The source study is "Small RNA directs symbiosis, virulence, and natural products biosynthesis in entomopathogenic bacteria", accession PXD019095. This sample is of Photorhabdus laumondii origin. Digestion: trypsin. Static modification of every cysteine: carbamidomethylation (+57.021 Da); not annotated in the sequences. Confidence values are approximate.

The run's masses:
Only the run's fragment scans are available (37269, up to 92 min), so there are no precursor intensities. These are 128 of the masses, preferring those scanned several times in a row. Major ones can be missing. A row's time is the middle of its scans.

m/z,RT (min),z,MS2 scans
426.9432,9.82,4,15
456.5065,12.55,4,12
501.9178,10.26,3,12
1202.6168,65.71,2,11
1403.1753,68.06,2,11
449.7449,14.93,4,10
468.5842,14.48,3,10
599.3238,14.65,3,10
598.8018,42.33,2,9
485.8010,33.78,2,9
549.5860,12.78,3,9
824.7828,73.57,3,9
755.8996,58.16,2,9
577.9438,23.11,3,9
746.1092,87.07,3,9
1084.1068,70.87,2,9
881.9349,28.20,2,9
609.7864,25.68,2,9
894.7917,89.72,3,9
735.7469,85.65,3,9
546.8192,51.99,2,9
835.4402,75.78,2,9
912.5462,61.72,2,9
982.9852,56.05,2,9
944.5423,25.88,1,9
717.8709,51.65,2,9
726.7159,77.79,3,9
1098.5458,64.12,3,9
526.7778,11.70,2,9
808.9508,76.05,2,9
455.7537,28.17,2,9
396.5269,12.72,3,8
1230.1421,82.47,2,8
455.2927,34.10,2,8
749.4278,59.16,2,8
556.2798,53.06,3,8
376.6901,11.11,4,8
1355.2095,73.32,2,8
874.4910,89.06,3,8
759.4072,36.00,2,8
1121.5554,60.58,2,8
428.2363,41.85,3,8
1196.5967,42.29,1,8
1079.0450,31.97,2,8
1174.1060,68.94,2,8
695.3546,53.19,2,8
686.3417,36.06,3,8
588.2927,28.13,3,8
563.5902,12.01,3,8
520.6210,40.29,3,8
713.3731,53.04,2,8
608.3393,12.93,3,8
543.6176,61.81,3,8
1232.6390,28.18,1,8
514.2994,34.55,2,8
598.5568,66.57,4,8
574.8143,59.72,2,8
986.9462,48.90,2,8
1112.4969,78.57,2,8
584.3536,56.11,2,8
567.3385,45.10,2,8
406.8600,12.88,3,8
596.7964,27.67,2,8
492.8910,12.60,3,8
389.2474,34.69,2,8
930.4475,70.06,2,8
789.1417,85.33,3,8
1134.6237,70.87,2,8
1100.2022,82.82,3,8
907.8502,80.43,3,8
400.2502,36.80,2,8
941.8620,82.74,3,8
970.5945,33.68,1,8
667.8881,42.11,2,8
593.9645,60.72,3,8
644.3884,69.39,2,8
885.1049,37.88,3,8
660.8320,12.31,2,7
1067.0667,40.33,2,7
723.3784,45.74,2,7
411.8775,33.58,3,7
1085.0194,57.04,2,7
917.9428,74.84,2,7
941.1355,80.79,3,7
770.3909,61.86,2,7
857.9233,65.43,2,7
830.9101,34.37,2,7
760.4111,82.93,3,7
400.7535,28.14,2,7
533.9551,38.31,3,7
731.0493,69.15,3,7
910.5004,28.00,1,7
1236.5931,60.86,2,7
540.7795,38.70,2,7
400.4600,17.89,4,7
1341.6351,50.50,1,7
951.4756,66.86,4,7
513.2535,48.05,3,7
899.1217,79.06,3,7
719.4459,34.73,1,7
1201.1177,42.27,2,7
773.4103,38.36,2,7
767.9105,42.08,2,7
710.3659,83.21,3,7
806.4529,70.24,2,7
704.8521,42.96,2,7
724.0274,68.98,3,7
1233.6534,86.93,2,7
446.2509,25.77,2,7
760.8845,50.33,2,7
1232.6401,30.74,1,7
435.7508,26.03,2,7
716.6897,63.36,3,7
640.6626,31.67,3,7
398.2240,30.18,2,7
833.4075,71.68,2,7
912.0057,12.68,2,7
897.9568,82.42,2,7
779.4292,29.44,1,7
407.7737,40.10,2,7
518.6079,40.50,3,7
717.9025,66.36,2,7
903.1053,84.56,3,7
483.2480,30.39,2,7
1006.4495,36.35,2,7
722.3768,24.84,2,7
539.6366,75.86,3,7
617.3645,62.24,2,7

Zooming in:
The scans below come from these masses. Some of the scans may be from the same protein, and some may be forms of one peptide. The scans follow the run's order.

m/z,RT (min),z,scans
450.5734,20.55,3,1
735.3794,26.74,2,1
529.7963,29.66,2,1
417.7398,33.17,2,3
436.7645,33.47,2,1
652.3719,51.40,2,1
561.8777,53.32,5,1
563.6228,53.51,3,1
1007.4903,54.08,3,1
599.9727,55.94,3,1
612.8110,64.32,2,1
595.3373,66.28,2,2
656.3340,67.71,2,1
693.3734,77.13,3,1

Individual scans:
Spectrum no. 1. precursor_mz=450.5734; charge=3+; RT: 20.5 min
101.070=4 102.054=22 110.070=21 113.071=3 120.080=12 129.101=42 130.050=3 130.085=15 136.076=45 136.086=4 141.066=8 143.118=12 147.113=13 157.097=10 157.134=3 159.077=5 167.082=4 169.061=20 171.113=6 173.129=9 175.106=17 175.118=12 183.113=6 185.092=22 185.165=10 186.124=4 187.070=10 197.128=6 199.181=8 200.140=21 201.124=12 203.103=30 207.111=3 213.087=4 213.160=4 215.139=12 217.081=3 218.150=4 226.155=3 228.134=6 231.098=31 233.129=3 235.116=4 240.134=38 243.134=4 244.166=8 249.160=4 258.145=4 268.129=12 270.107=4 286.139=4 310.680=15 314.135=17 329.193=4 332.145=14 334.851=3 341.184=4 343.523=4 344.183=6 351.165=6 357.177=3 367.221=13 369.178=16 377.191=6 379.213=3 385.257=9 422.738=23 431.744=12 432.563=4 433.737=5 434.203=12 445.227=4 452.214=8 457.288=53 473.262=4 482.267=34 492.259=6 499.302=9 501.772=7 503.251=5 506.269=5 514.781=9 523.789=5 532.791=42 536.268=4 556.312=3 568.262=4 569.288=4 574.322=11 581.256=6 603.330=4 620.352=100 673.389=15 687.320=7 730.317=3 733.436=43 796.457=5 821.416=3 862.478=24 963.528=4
Peak annotations:
* 147.113 = y1
* 244.166 = y2
* 457.288 = y4
* 620.352 = y5
* 310.680 = y5²⁺
* 733.436 = y6
* 367.221 = y6²⁺
* 862.478 = y7
* 431.744 = y7²⁺
* 963.528 = y8
* 482.267 = y8²⁺
* 532.791 = y9²⁺
* 187.070 = b2
* 286.139 = b3
* 129.101 = y1-H2O
* 130.085 = y1-NH3
* 226.155 = y2-H2O
* 603.330 = y5-NH3
* 422.738 = y7-H2O²⁺
* 473.262 = y8-H2O²⁺
* 523.789 = y9-H2O²⁺
* 169.061 = b2-H2O
* 268.129 = b3-H2O
* 369.178 = b4-H2O
* 102.054 = a1
* 159.077 = a2
* 258.145 = a3
* 157.097 = int(GV)
* 173.129 = int(VT-CO)
* 175.106 = int(TT-CO)
* 183.113 = int(VT-H2O)
* 185.092 = int(TT-H2O)
* 201.124 = int(VT)
* 203.103 = int(TT)
* 213.087 = int(TE-H2O)
* 215.139 = int(EI-CO)
* 231.098 = int(TE)
* 243.134 = int(EI)
* 314.135 = int(TTE-H2O)
* 332.145 = int(TTE)
* 344.183 = int(TEI)
* 377.191 = int(YGR)
* 445.227 = int(TTEI)
* 136.076 = imm(Y)
Ranked matches:
- EGVTTEIYGRPK | confident
Source protein: GTP pyrophosphokinase (relA, A0A6L9JLX8)

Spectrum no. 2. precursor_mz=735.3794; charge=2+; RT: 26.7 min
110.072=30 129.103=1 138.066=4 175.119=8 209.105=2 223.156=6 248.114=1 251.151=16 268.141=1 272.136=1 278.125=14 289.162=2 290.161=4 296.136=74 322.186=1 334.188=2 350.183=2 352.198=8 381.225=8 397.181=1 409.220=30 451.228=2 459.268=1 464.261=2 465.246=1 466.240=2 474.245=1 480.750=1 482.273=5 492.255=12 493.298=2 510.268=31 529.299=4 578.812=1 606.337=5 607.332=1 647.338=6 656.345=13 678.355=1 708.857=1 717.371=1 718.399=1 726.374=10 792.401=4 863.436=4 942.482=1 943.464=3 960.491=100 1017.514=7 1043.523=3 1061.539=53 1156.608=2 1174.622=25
Peak annotations:
* 175.119 = y1
* 289.162 = y2
* 459.268 = y4
* 606.337 = y5
* 792.401 = y7
* 863.436 = y8
* 960.491 = y9
* 480.750 = y9²⁺
* 1061.539 = y10
* 1174.622 = y11
* 656.345 = y12²⁺
* 296.136 = b3
* 409.220 = b4
* 510.268 = b5
* 678.355 = b7
* 272.136 = y2-NH3
* 942.482 = y9-H2O
* 943.464 = y9-NH3
* 1043.523 = y10-H2O
* 1156.608 = y11-H2O
* 578.812 = y11-H2O²⁺
* 647.338 = y12-H2O²⁺
* 278.125 = b3-H2O
* 492.255 = b5-H2O
* 717.371 = b8-H2O
* 268.141 = a3
* 381.225 = a4
* 482.273 = a5
* 726.374 = parent-H2O²⁺
* 209.105 = int(AH)
* 223.156 = int(HL-CO)
* 251.151 = int(HL)
* 322.186 = int(AHL)
* 334.188 = int(HLT-H2O)
* 352.198 = int(HLT)
* 110.072 = imm(H)
* 607.332 = y5 iso1
Ranked matches:
- SAHLTPAGEFAVNR | confident
Source protein: GTP pyrophosphokinase (relA, A0A6L9JLX8)

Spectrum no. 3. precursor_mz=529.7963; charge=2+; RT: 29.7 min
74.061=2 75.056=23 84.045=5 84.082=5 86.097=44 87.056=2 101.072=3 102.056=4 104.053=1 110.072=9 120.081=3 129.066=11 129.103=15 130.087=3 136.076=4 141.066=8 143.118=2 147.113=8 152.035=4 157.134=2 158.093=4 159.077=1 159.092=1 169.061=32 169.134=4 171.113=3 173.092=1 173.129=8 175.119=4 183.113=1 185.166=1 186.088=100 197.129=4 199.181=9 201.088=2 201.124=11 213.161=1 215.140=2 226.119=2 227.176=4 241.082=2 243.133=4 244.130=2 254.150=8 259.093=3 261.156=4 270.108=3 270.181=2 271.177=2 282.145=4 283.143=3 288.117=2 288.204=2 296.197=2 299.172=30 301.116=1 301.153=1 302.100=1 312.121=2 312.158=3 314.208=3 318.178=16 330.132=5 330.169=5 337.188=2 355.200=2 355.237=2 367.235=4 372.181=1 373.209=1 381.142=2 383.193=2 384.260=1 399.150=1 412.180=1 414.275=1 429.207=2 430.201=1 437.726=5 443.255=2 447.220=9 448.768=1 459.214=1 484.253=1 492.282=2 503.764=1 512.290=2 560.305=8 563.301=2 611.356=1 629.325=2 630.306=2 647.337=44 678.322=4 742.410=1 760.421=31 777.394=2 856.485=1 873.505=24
Peak annotations:
* 147.113 = y1
* 261.156 = y2
* 318.178 = y3
* 447.220 = y4
* 560.305 = y5
* 647.337 = y6
* 760.421 = y7
* 873.505 = y8
* 186.088 = b2
* 299.172 = b3
* 129.103 = y1-H2O
* 130.087 = y1-NH3
* 244.130 = y2-NH3
* 301.153 = y3-NH3
* 429.207 = y4-H2O
* 629.325 = y6-H2O
* 630.306 = y6-NH3
* 742.410 = y7-H2O
* 856.485 = y8-NH3
* 492.282 = y9-H2O²⁺
* 169.061 = b2-NH3
* 282.145 = b3-NH3
* 158.093 = a2
* 271.177 = a3
* 173.129 = int(IS-CO)
* 183.113 = int(IS-H2O)
* 199.181 = int(LI-CO)
* 201.124 = int(IS)
* 215.140 = int(LE-CO)
* 227.176 = int(LI)
* 243.133 = int(LE)
* 296.197 = int(LIS-H2O)
* 301.116 = int(EGN)
* 312.158 = int(SLE-H2O)
* 314.208 = int(LIS)
* 330.169 = int(SLE)
* 355.237 = int(QLI)
* 443.255 = int(ISLE)
* 84.045 = imm(E-H2O)
* 84.082 = imm(K-NH3)
* 86.097 = imm(L/I)
* 87.056 = imm(N)
* 101.072 = imm(Q)
* 102.056 = imm(E)
Ranked matches:
- GQLISLEGNK | confident
Source protein: WxcM-like domain-containing protein (GPY51_07075, A0A6L9JLM9)

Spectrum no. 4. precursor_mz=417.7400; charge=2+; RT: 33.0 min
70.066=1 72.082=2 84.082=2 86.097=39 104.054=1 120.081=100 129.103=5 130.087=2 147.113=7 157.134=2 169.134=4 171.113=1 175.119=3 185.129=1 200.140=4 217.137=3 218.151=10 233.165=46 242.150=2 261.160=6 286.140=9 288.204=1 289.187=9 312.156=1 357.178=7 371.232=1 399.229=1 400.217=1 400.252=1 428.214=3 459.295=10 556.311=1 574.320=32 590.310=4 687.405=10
Peak annotations:
* 147.113 = y1
* 218.151 = y2
* 289.187 = y3
* 459.295 = y5
* 574.320 = y6
* 687.405 = y7
* 261.160 = b2
* 129.103 = y1-H2O
* 130.087 = y1-NH3
* 200.140 = y2-H2O
* 556.311 = y6-H2O
* 233.165 = a2
* 157.134 = int(LA-CO)
* 171.113 = int(GL)
* 185.129 = int(LA)
* 242.150 = int(GLA)
* 286.140 = int(LDG)
* 357.178 = int(DGLA)
* 399.229 = int(LDGL)
* 84.082 = imm(K-NH3)
* 86.097 = imm(L/I)
* 120.081 = imm(F)
Ranked matches:
- FLDGLAAK | confident
Source protein: Thioredoxin reductase (trxB, A0A6L9JKW9)

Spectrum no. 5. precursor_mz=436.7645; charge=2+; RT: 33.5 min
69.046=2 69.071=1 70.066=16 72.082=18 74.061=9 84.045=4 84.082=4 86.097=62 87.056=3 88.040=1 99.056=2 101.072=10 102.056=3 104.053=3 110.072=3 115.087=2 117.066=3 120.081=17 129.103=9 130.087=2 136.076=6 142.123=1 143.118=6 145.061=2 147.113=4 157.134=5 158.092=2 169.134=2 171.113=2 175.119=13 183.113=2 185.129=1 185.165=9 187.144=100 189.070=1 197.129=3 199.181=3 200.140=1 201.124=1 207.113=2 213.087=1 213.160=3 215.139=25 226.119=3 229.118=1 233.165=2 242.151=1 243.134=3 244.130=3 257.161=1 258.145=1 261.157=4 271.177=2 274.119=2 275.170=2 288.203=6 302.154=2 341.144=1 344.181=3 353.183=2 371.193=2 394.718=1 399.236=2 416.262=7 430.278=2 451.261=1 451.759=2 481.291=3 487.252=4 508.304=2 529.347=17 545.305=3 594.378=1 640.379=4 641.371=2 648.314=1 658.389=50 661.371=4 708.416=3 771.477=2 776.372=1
Peak annotations:
* 175.119 = y1
* 288.203 = y2
* 416.262 = y3
* 529.347 = y4
* 658.389 = y5
* 771.477 = y6
* 215.139 = b2
* 344.181 = b3
* 158.092 = y1-NH3
* 271.177 = y2-NH3
* 399.236 = y3-NH3
* 640.379 = y5-H2O
* 197.129 = b2-H2O
* 74.061 = a1
* 187.144 = a2
* 242.151 = int(IQ)
* 243.134 = int(LE)
* 353.183 = int(EIQ-H2O)
* 371.193 = int(EIQ)
* 84.045 = imm(E-H2O)
* 86.097 = imm(L/I)
* 101.072 = imm(Q)
* 102.056 = imm(E)
Ranked matches:
- TLEIQIR | confident
Source protein: GTP pyrophosphokinase (relA, A0A6L9JLX8)

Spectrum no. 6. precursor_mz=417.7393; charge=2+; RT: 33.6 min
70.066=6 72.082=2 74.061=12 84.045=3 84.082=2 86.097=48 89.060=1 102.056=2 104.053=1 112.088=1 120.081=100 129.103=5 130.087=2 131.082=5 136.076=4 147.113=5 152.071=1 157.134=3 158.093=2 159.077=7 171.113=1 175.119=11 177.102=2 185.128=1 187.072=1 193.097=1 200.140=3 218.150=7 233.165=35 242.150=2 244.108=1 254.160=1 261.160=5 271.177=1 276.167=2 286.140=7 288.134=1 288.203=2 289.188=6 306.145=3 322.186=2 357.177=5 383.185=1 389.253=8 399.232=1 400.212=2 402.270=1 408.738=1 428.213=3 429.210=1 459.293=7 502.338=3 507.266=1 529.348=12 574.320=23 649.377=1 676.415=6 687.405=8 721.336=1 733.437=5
The same precursor as scan 4. The peaks in common include scan 4's b2, y1, y2, y3, y5, y6 and y7.
Peak annotations:
* 147.113 = y1
* 218.150 = y2
* 289.188 = y3
* 402.270 = y4
* 459.293 = y5
* 574.320 = y6
* 687.405 = y7
* 261.160 = b2
* 129.103 = y1-H2O
* 130.087 = y1-NH3
* 200.140 = y2-H2O
* 271.177 = y3-H2O
* 233.165 = a2
* 408.738 = parent-H2O²⁺
* 157.134 = int(LA-CO)
* 171.113 = int(GL)
* 185.128 = int(LA)
* 242.150 = int(GLA)
* 286.140 = int(LDG)
* 357.177 = int(DGLA)
* 84.082 = imm(K-NH3)
* 86.097 = imm(L/I)
* 120.081 = imm(F)
Ranked matches:
- FLDGLAAK | confident
Source protein: Thioredoxin reductase (trxB, A0A6L9JKW9)

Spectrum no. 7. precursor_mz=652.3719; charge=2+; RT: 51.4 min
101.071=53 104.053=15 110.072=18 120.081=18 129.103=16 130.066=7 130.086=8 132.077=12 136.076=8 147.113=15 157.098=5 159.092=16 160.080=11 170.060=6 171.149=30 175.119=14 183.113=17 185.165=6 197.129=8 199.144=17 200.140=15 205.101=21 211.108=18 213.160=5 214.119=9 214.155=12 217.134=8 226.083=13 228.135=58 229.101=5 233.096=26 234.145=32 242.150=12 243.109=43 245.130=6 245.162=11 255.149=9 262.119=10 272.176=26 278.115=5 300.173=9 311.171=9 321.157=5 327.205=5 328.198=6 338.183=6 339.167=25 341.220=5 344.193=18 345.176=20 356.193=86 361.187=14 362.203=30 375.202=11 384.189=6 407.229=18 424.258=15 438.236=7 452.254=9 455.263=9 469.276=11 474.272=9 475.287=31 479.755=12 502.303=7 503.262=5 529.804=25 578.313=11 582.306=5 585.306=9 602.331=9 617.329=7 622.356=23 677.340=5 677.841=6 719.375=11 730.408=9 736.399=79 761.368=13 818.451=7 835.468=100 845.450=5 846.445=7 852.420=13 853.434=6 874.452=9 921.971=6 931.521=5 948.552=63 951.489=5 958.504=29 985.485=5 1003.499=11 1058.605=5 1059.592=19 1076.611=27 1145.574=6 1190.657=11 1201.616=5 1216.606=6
Peak annotations:
* 147.113 = y1
* 234.145 = y2
* 362.203 = y3
* 475.287 = y4
* 622.356 = y5
* 736.399 = y6
* 835.468 = y7
* 948.552 = y8
* 1076.611 = y9
* 1190.657 = y10
* 228.135 = b2
* 356.193 = b3
* 469.276 = b4
* 129.103 = y1-H2O
* 130.086 = y1-NH3
* 344.193 = y3-H2O
* 345.176 = y3-NH3
* 719.375 = y6-NH3
* 931.521 = y8-NH3
* 1058.605 = y9-H2O
* 1059.592 = y9-NH3
* 529.804 = y9-H2O²⁺
* 211.108 = b2-NH3
* 338.183 = b3-H2O
* 339.167 = b3-NH3
* 452.254 = b4-NH3
* 200.140 = a2
* 328.198 = a3
* 185.165 = int(LV-CO)
* 213.160 = int(LV)
* 214.119 = int(VN)
* 214.155 = int(QL-CO)
* 242.150 = int(QL)
* 243.109 = int(NQ)
* 262.119 = int(NF)
* 327.205 = int(LVN)
* 341.220 = int(QLV)
* 361.187 = int(VNF)
* 375.202 = int(NFL)
* 455.263 = int(NQLV)
* 474.272 = int(LVNF)
* 503.262 = int(NFLQ)
* 101.071 = imm(Q)
* 120.081 = imm(F)
Ranked matches:
- INQLVNFLQSK | confident
Source protein: GTP pyrophosphokinase (relA, A0A6L9JLX8)

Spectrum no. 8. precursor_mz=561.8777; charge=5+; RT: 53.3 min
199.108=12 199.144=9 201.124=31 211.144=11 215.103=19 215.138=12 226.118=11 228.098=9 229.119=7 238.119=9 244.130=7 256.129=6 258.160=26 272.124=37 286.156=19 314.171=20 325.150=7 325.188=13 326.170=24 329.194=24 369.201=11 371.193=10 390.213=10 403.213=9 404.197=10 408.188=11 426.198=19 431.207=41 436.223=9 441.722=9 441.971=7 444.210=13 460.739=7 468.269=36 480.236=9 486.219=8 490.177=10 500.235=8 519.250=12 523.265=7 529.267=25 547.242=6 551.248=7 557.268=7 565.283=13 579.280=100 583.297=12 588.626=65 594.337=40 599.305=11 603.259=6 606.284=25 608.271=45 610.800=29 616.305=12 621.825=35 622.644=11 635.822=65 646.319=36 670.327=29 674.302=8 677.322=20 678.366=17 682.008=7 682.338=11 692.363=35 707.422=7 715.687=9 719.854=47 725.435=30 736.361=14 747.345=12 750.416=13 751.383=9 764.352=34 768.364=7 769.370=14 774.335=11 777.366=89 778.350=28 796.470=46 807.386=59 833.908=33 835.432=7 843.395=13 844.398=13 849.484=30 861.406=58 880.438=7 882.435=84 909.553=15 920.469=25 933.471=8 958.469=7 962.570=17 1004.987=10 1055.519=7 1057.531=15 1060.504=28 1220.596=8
Peak annotations:
* 369.201 = y3
* 468.269 = y4
* 583.297 = y5
* 670.327 = y6
* 807.386 = y7
* 404.197 = y7²⁺
* 920.469 = y8
* 460.739 = y8²⁺
* 1057.531 = y9
* 529.267 = y9²⁺
* 1220.596 = y10
* 610.800 = y10²⁺
* 646.319 = y11²⁺
* 719.854 = y12²⁺
* 480.236 = y12³⁺
* 777.366 = y13²⁺
* 833.908 = y14²⁺
* 882.435 = y15²⁺
* 588.626 = y15³⁺
* 1004.987 = y18²⁺
* 1055.519 = y19²⁺
* 736.361 = y20³⁺
* 272.124 = b3
* 371.193 = b4
* 486.219 = b5
* 599.305 = b6
* 565.283 = y5-H2O
* 768.364 = y13-H2O²⁺
* 244.130 = a3
* 199.108 = int(PT)
* 199.144 = int(VV)
* 201.124 = int(DL-CO)
* 211.144 = int(LP)
* 215.103 = int(DV)
* 229.119 = int(DL)
* 238.119 = int(PTG-H2O)
* 256.129 = int(PTG)
* 314.171 = int(DVV)
* 326.170 = int(DLP)
* 444.210 = int(PTGST)
Ranked matches:
- GDVVDLPTGSTPLDFAYHIHSDVGHR | confident
Source protein: GTP pyrophosphokinase (relA, A0A6L9JLX8)

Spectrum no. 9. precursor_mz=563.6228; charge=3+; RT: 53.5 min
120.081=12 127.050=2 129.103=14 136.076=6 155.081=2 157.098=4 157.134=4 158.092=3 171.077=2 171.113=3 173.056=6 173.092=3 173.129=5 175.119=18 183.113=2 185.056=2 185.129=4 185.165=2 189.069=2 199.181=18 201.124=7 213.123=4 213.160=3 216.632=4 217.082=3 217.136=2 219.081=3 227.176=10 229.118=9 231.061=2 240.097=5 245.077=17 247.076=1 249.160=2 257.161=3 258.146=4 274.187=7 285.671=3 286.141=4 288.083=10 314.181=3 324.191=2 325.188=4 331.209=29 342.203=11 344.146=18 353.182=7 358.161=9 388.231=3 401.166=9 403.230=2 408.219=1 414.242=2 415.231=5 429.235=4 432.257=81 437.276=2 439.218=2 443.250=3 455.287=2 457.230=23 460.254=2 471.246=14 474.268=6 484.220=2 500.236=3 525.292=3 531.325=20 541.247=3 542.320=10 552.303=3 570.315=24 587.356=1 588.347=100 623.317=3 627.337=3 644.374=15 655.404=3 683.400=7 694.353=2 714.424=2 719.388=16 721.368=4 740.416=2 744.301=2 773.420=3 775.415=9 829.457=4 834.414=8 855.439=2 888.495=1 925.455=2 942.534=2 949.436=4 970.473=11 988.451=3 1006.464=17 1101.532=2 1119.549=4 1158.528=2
Peak annotations:
* 175.119 = y1
* 274.187 = y2
* 331.209 = y3
* 432.257 = y4
* 216.632 = y4²⁺
* 531.325 = y5
* 588.347 = y6
* 719.388 = y7
* 834.414 = y8
* 949.436 = y9
* 1006.464 = y10
* 1119.549 = y11
* 227.176 = b2
* 342.203 = b3
* 471.246 = b4
* 570.315 = b5
* 683.400 = b6
* 740.416 = b7
* 855.439 = b8
* 970.473 = b9
* 1158.528 = b11
* 158.092 = y1-NH3
* 257.161 = y2-NH3
* 314.181 = y3-NH3
* 414.242 = y4-H2O
* 415.231 = y4-NH3
* 285.671 = y6-H2O²⁺
* 988.451 = y10-H2O
* 324.191 = b3-H2O
* 552.303 = b5-H2O
* 199.181 = a2
* 443.250 = a4
* 542.320 = a5
* 655.404 = a6
* 129.103 = int(GV-CO)
* 157.098 = int(GV)
* 171.113 = int(LG)
* 173.056 = int(GD)
* 173.129 = int(VT-CO)
* 183.113 = int(VT-H2O)
* 185.165 = int(VL-CO)
* 189.069 = int(MG)
* 201.124 = int(VT)
* 213.160 = int(VL)
* 217.082 = int(DE-CO)
* 219.081 = int(DM-CO)
* 229.118 = int(LD)
* 231.061 = int(DD)
* 245.077 = int(DE)
* 247.076 = int(DM)
* 258.146 = int(GVT)
* 286.141 = int(LGD)
* 288.083 = int(GDD)
* 344.146 = int(DEV)
* 358.161 = int(LDE)
* 401.166 = int(LGDD)
* 457.230 = int(LDEV)
* 217.136 = y4²⁺ iso1
Ranked matches:
- ILDEVLGDDMGVTGVR | confident
Source protein: Thioredoxin reductase (trxB, A0A6L9JKW9)

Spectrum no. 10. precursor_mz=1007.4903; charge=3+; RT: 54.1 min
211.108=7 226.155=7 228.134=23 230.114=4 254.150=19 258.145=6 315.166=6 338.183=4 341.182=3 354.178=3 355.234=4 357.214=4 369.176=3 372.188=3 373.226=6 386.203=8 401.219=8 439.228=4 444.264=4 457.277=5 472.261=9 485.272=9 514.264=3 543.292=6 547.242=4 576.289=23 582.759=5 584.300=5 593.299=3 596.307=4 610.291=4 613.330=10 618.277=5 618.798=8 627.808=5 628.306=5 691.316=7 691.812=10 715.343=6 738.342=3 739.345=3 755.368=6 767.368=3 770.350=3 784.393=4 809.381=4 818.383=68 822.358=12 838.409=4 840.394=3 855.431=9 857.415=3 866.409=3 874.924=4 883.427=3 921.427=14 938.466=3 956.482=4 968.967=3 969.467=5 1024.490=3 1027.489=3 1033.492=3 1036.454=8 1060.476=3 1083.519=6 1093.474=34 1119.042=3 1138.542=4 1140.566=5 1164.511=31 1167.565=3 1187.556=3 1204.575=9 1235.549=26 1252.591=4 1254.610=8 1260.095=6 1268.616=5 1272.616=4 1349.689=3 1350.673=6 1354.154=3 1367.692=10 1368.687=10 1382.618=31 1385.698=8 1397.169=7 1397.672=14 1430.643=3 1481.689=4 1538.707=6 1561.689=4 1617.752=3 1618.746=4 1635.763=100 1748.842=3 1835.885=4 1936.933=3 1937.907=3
Peak annotations:
* 338.183 = y2
* 439.228 = y3
* 576.289 = y4
* 691.316 = y5
* 822.358 = y6
* 921.427 = y7
* 1036.454 = y8
* 1093.474 = y9
* 547.242 = y9²⁺
* 1164.511 = y10
* 582.759 = y10²⁺
* 1235.549 = y11
* 618.277 = y11²⁺
* 1382.618 = y12
* 691.812 = y12²⁺
* 1481.689 = y13
* 1538.707 = y14
* 1635.763 = y15
* 818.383 = y15²⁺
* 1748.842 = y16
* 874.924 = y16²⁺
* 1835.885 = y17
* 1936.933 = y18
* 968.967 = y18²⁺
* 1083.519 = y20²⁺
* 1119.042 = y21²⁺
* 1204.575 = y23²⁺
* 1397.169 = y27²⁺
* 228.134 = b2
* 315.166 = b3
* 372.188 = b4
* 485.272 = b5
* 613.330 = b6
* 784.393 = b8
* 855.431 = b9
* 956.482 = b10
* 1272.616 = b13
* 1385.698 = b14
* 1617.752 = y15-H2O
* 1618.746 = y15-NH3
* 809.381 = y15-H2O²⁺
* 866.409 = y16-NH3²⁺
* 1024.490 = y19-NH3²⁺
* 1260.095 = y24-NH3²⁺
* 211.108 = b2-NH3
* 354.178 = b4-H2O
* 596.307 = b6-NH3
* 767.368 = b8-NH3
* 838.409 = b9-NH3
* 938.466 = b10-H2O
* 1254.610 = b13-H2O
* 1367.692 = b14-H2O
* 1368.687 = b14-NH3
* 457.277 = a5
* 230.114 = int(TQ)
* 254.150 = int(PGV)
* 258.145 = int(SGL)
* 386.203 = int(QSGL)
* 401.219 = int(PGVF)
* 472.261 = int(PGVFA)
* 543.292 = int(PGVFAA)
* 969.467 = y18²⁺ iso1
* 1397.672 = y27²⁺ iso1
* 1937.907 = y18 iso1
Ranked matches:
- VQSGLQGNATQTSIPGVFAAGDVMDHTYR | confident
Source protein: Thioredoxin reductase (trxB, A0A6L9JKW9)
Probable co-eluting peptide: LIQVMNETLDGDYQTFK/2 at m/z 1007.99, with b3 355.234, y10 1187.556, y12 1430.643, y13 1561.689

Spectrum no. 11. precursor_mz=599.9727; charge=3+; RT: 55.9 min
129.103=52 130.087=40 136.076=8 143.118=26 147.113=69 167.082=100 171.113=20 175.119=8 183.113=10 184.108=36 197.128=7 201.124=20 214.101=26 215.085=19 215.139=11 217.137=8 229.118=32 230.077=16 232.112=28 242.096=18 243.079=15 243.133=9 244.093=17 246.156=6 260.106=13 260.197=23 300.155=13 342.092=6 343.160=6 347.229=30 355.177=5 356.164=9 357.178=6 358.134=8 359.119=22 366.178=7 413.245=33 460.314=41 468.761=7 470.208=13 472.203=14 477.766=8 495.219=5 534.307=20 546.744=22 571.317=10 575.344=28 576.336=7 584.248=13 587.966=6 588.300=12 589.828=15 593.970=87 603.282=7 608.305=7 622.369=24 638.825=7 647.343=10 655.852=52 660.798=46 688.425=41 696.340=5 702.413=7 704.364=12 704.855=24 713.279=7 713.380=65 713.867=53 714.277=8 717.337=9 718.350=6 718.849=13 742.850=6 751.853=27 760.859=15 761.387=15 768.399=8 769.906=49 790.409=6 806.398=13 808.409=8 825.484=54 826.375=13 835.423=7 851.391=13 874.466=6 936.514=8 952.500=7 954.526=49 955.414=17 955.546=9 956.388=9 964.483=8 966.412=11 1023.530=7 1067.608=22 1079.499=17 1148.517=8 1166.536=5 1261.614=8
Peak annotations:
* 147.113 = y1
* 260.197 = y2
* 347.229 = y3
* 460.314 = y4
* 575.344 = y5
* 688.425 = y6
* 825.484 = y7
* 413.245 = y7²⁺
* 954.526 = y8
* 477.766 = y8²⁺
* 1067.608 = y9
* 534.307 = y9²⁺
* 655.852 = y11²⁺
* 769.906 = y13²⁺
* 835.423 = y14²⁺
* 260.106 = b2
* 129.103 = y1-H2O
* 130.087 = y1-NH3
* 936.514 = y8-H2O
* 468.761 = y8-H2O²⁺
* 589.828 = y10-H2O²⁺
* 647.343 = y11-NH3²⁺
* 704.364 = y12-H2O²⁺
* 704.855 = y12-NH3²⁺
* 761.387 = y13-NH3²⁺
* 242.096 = b2-H2O
* 243.079 = b2-NH3
* 355.177 = b3-H2O
* 356.164 = b3-NH3
* 470.208 = b4-H2O
* 584.248 = b5-H2O
* 714.277 = b6-NH3
* 955.414 = b8-H2O
* 546.744 = b9-H2O²⁺
* 603.282 = b10-H2O²⁺
* 660.798 = b11-H2O²⁺
* 717.337 = b12-H2O²⁺
* 760.859 = b13-H2O²⁺
* 232.112 = a2
* 593.970 = parent-H2O³⁺
* 183.113 = int(IS-H2O)
* 201.124 = int(IS)
* 215.139 = int(EL-CO)
* 229.118 = int(LD)
* 230.077 = int(DN)
* 243.133 = int(EL)
* 244.093 = int(NE)
* 343.160 = int(LDN)
* 357.178 = int(NEL)
* 359.119 = int(DNE)
* 366.178 = int(HLD)
* 472.203 = int(LDNE)
* 495.219 = int(EHLD)
Ranked matches:
- QMLDNELEHLDISLK | confident
Source protein: GTP pyrophosphokinase (relA, A0A6L9JLX8)
Probable co-eluting peptide: GLEVVEFACGIPHLQK/3 at m/z 599.65, with b2 171.113, b3 300.155, y5 622.369, y8 952.500, y9 1023.530

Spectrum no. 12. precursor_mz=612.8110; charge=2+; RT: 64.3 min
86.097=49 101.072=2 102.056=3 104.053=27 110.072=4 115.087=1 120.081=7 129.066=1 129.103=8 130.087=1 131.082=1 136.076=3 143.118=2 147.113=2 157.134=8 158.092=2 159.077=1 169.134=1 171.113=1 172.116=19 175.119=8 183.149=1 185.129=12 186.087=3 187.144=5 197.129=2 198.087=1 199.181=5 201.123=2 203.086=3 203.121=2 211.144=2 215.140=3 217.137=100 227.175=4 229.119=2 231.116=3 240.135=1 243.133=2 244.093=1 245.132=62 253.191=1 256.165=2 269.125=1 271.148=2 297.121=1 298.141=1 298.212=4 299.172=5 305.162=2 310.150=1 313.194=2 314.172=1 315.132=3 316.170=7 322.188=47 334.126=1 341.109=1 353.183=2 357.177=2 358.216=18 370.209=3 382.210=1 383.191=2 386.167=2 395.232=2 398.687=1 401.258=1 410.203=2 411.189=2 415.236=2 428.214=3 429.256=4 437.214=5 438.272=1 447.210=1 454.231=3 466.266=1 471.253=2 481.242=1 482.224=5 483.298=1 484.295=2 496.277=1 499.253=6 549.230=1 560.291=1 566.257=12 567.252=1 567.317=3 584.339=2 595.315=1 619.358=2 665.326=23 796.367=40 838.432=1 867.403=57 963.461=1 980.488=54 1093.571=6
Peak annotations:
* 175.119 = y1
* 322.188 = y2
* 437.214 = y3
* 566.257 = y4
* 665.326 = y5
* 796.367 = y6
* 398.687 = y6²⁺
* 867.403 = y7
* 980.488 = y8
* 1093.571 = y9
* 245.132 = b2
* 358.216 = b3
* 429.256 = b4
* 560.291 = b5
* 158.092 = y1-NH3
* 305.162 = y2-NH3
* 549.230 = y4-NH3
* 963.461 = y8-NH3
* 217.137 = a2
* 401.258 = a4
* 157.134 = int(LA-CO)
* 185.129 = int(LA)
* 199.181 = int(LL-CO)
* 201.123 = int(VE-CO)
* 203.086 = int(AM)
* 203.121 = int(MV-CO)
* 227.175 = int(LL)
* 229.119 = int(VE)
* 231.116 = int(MV)
* 298.212 = int(LLA)
* 316.170 = int(LAM)
* 415.236 = int(LAMV)
* 86.097 = imm(L/I)
* 102.056 = imm(E)
* 104.053 = imm(M)
* 120.081 = imm(F)
* 567.252 = y4 iso1
Ranked matches:
- MLLAMVEDFR | confident
Source protein: GTP pyrophosphokinase (relA, A0A6L9JLX8)

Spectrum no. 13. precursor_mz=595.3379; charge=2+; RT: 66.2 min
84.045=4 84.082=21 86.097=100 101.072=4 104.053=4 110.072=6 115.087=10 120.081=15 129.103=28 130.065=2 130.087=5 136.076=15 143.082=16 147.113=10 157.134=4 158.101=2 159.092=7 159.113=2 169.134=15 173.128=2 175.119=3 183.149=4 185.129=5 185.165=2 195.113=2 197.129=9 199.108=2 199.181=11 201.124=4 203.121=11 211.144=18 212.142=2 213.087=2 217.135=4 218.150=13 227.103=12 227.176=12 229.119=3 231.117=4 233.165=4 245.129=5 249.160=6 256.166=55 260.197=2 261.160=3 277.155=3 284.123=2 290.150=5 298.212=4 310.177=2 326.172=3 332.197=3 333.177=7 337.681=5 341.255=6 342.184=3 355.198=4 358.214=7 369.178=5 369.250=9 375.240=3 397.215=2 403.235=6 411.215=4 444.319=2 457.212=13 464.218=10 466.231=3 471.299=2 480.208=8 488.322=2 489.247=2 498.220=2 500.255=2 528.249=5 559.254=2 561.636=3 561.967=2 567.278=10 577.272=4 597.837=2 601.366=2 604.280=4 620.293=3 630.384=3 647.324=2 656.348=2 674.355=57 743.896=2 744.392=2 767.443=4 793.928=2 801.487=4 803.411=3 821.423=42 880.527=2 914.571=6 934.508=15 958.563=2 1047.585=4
Peak annotations:
* 147.113 = y1
* 218.150 = y2
* 333.177 = y3
* 464.218 = y4
* 674.355 = y6
* 337.681 = y6²⁺
* 821.423 = y7
* 411.215 = y7²⁺
* 934.508 = y8
* 1047.585 = y9
* 143.082 = b2
* 256.166 = b3
* 369.250 = b4
* 129.103 = y1-H2O
* 130.087 = y1-NH3
* 201.124 = y2-NH3
* 656.348 = y6-H2O
* 803.411 = y7-H2O
* 115.087 = a2
* 341.255 = a4
* 157.134 = int(AL-CO)
* 183.149 = int(PL-CO)
* 185.129 = int(AL)
* 199.181 = int(LL-CO)
* 211.144 = int(PL)
* 217.135 = int(FP-CO)
* 227.176 = int(LL)
* 233.165 = int(LF-CO)
* 245.129 = int(FP)
* 261.160 = int(LF)
* 298.212 = int(ALL)
* 342.184 = int(PLM)
* 358.214 = int(LFP)
* 457.212 = int(PLMD)
* 471.299 = int(LLFP)
* 489.247 = int(FPLM)
* 528.249 = int(PLMDA)
* 84.082 = imm(K-NH3)
* 86.097 = imm(L/I)
* 104.053 = imm(M)
* 120.081 = imm(F)
Ranked matches:
- AALLFPLMDAK | confident
Source protein: GTP pyrophosphokinase (relA, A0A6L9JLX8)

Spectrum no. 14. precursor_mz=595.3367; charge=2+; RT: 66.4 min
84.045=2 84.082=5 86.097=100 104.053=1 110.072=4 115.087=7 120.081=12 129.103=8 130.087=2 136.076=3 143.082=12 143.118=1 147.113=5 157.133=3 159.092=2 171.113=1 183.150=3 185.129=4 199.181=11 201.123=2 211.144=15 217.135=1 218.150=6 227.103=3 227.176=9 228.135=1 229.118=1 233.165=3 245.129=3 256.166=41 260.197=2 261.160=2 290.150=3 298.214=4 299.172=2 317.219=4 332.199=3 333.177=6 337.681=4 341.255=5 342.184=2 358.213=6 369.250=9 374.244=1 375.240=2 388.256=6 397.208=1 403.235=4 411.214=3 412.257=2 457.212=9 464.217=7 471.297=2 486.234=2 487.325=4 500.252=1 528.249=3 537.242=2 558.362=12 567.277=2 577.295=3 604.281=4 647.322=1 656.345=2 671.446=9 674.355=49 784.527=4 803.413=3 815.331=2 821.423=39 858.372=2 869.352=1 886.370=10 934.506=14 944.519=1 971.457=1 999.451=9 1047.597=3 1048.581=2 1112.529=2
Same precursor as scan 13 and at about the same time. Recurring here: scan 13's y3, y4, y6, y6²⁺, y7, y7²⁺, y8 and y9.
Peak annotations:
* 147.113 = y1
* 218.150 = y2
* 333.177 = y3
* 464.217 = y4
* 674.355 = y6
* 337.681 = y6²⁺
* 821.423 = y7
* 411.214 = y7²⁺
* 934.506 = y8
* 1047.597 = y9
* 143.082 = b2
* 256.166 = b3
* 369.250 = b4
* 129.103 = y1-H2O
* 130.087 = y1-NH3
* 201.123 = y2-NH3
* 656.345 = y6-H2O
* 803.413 = y7-H2O
* 115.087 = a2
* 341.255 = a4
* 157.133 = int(AL-CO)
* 183.150 = int(PL-CO)
* 185.129 = int(AL)
* 199.181 = int(LL-CO)
* 211.144 = int(PL)
* 217.135 = int(FP-CO)
* 227.176 = int(LL)
* 233.165 = int(LF-CO)
* 245.129 = int(FP)
* 261.160 = int(LF)
* 298.214 = int(ALL)
* 342.184 = int(PLM)
* 358.213 = int(LFP)
* 374.244 = int(LLF)
* 457.212 = int(PLMD)
* 471.297 = int(LLFP)
* 528.249 = int(PLMDA)
* 84.082 = imm(K-NH3)
* 86.097 = imm(L/I)
* 104.053 = imm(M)
* 120.081 = imm(F)
Ranked matches:
- AALLFPLMDAK | confident
Source protein: GTP pyrophosphokinase (relA, A0A6L9JLX8)

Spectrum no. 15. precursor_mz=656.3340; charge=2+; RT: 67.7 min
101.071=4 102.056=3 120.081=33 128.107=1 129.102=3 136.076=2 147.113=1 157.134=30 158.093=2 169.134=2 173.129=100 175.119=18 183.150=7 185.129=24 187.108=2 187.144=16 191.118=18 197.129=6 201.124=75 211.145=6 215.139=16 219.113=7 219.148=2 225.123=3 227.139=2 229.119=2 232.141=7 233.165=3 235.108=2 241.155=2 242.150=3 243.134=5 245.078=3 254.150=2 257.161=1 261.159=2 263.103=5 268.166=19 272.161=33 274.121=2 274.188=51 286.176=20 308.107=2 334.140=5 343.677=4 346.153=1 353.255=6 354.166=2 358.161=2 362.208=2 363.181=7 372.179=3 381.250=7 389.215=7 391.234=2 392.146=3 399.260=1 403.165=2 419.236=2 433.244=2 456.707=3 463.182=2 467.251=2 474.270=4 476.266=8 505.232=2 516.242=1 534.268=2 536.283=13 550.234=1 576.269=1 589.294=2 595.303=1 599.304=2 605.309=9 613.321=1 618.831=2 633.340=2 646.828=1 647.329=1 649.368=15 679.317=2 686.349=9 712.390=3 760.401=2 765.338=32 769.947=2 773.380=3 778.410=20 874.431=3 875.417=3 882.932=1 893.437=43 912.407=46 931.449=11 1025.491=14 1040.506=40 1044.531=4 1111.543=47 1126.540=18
Peak annotations:
* 175.119 = y1
* 274.188 = y2
* 389.215 = y3
* 536.283 = y4
* 649.368 = y5
* 778.410 = y6
* 893.437 = y7
* 1040.506 = y8
* 1111.543 = y9
* 201.124 = b2
* 272.161 = b3
* 158.093 = y1-NH3
* 257.161 = y2-NH3
* 760.401 = y6-H2O
* 254.150 = b3-H2O
* 516.242 = b5-H2O
* 173.129 = a2
* 647.329 = parent-H2O²⁺
* 157.134 = int(LA-CO)
* 185.129 = int(LA)
* 191.118 = int(AF-CO)
* 215.139 = int(EL-CO)
* 219.113 = int(AF)
* 225.123 = int(EL-H2O)
* 233.165 = int(LF-CO)
* 235.108 = int(FD-CO)
* 243.134 = int(EL)
* 245.078 = int(DE)
* 261.159 = int(LF)
* 263.103 = int(FD)
* 334.140 = int(AFD)
* 358.161 = int(DEL)
* 392.146 = int(FDE)
* 463.182 = int(AFDE)
* 505.232 = int(FDEL)
* 102.056 = imm(E)
* 120.081 = imm(F)
Ranked matches:
- SLAFDELFDVR | confident
Source protein: GTP pyrophosphokinase (relA, A0A6L9JLX8)

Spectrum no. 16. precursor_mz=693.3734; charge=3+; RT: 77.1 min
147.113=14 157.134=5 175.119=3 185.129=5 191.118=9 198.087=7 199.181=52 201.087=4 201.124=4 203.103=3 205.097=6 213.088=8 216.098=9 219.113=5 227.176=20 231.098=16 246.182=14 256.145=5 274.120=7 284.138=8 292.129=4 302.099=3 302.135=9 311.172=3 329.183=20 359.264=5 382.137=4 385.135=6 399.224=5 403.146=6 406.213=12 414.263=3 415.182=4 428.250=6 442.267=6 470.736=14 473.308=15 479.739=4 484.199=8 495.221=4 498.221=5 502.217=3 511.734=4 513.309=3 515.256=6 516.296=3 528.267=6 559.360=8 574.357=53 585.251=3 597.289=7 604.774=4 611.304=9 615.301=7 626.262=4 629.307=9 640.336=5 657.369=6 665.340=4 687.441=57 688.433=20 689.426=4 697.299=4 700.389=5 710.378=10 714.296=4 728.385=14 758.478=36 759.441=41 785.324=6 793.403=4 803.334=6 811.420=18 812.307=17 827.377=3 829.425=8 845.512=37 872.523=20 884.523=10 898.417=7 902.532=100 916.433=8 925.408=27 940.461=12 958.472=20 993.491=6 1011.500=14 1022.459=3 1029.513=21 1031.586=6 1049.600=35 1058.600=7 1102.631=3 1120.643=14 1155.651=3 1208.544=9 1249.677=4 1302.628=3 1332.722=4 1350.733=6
Peak annotations:
* 147.113 = y1
* 246.182 = y2
* 359.264 = y3
* 473.308 = y4
* 574.357 = y5
* 687.441 = y6
* 758.478 = y7
* 845.512 = y8
* 902.532 = y9
* 1049.600 = y10
* 1120.643 = y11
* 1249.677 = y12
* 1350.733 = y13
* 227.176 = b2
* 399.224 = b4
* 528.267 = b5
* 728.385 = b7
* 829.425 = b8
* 958.472 = b9
* 1029.513 = b10
* 884.523 = y9-H2O
* 1031.586 = y10-H2O
* 516.296 = y10-H2O²⁺
* 1102.631 = y11-H2O
* 1332.722 = y13-H2O
* 611.304 = b6-H2O
* 710.378 = b7-H2O
* 811.420 = b8-H2O
* 940.461 = b9-H2O
* 1011.500 = b10-H2O
* 1302.628 = b13-H2O
* 199.181 = a2
* 700.389 = a7
* 157.134 = int(AI-CO)
* 185.129 = int(AI)
* 191.118 = int(AF-CO)
* 198.087 = int(TN-H2O)
* 201.087 = int(EA)
* 201.124 = int(TV)
* 203.103 = int(ET-CO)
* 205.097 = int(FG)
* 213.088 = int(ET-H2O)
* 216.098 = int(TN)
* 219.113 = int(AF)
* 231.098 = int(ET)
* 274.120 = int(FGS-H2O)
* 292.129 = int(FGS)
* 302.099 = int(GDE)
* 302.135 = int(TEA)
* 311.172 = int(ITN-H2O)
* 329.183 = int(ITN)
* 403.146 = int(GDET)
* 415.182 = int(LGDE)
* 428.250 = int(TNLV)
* 442.267 = int(ITNL)
* 688.433 = y6 iso1
* 689.426 = y6 iso2
Ranked matches:
- LLGDETVTEAFGSAITNLVK | confident
Source protein: GTP pyrophosphokinase (relA, A0A6L9JLX8)

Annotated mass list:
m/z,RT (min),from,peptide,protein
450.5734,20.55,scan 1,EGVTTEIYGRPK,relA
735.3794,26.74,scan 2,SAHLTPAGEFAVNR,relA
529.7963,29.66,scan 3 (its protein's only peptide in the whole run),GQLISLEGNK,WxcM-like domain-containing protein (A0A6L9JLM9) (rests on one peptide)
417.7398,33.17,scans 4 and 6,FLDGLAAK,trxB
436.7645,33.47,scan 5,TLEIQIR,relA
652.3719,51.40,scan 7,INQLVNFLQSK,relA
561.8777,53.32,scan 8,GDVVDLPTGSTPLDFAYHIHSDVGHR,relA
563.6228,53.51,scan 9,ILDEVLGDDMGVTGVR,trxB
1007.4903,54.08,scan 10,VQSGLQGNATQTSIPGVFAAGDVMDHTYR,trxB
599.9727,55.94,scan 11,QMLDNELEHLDISLK,relA
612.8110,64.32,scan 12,MLLAMVEDFR,relA
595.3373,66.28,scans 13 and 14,AALLFPLMDAK,relA
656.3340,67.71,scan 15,SLAFDELFDVR,relA
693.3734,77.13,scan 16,LLGDETVTEAFGSAITNLVK,relA

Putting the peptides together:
- Scans 1, 2, 5, 7, 8, 11, 12, 13, 14, 15 and 16: 10 peptides of GTP pyrophosphokinase (relA, A0A6L9JLX8). These scans cover residues 6-19, 78-108, 138-147, 243-254, 267-277, 333-339, 412-437, 509-523 and 552-562 of its 743 residues.
- Scans 4, 6, 9 and 10: 3 peptides of Thioredoxin reductase (trxB, A0A6L9JKW9). These scans cover residues 207-222, 265-293 and 312-319 of its 319 residues.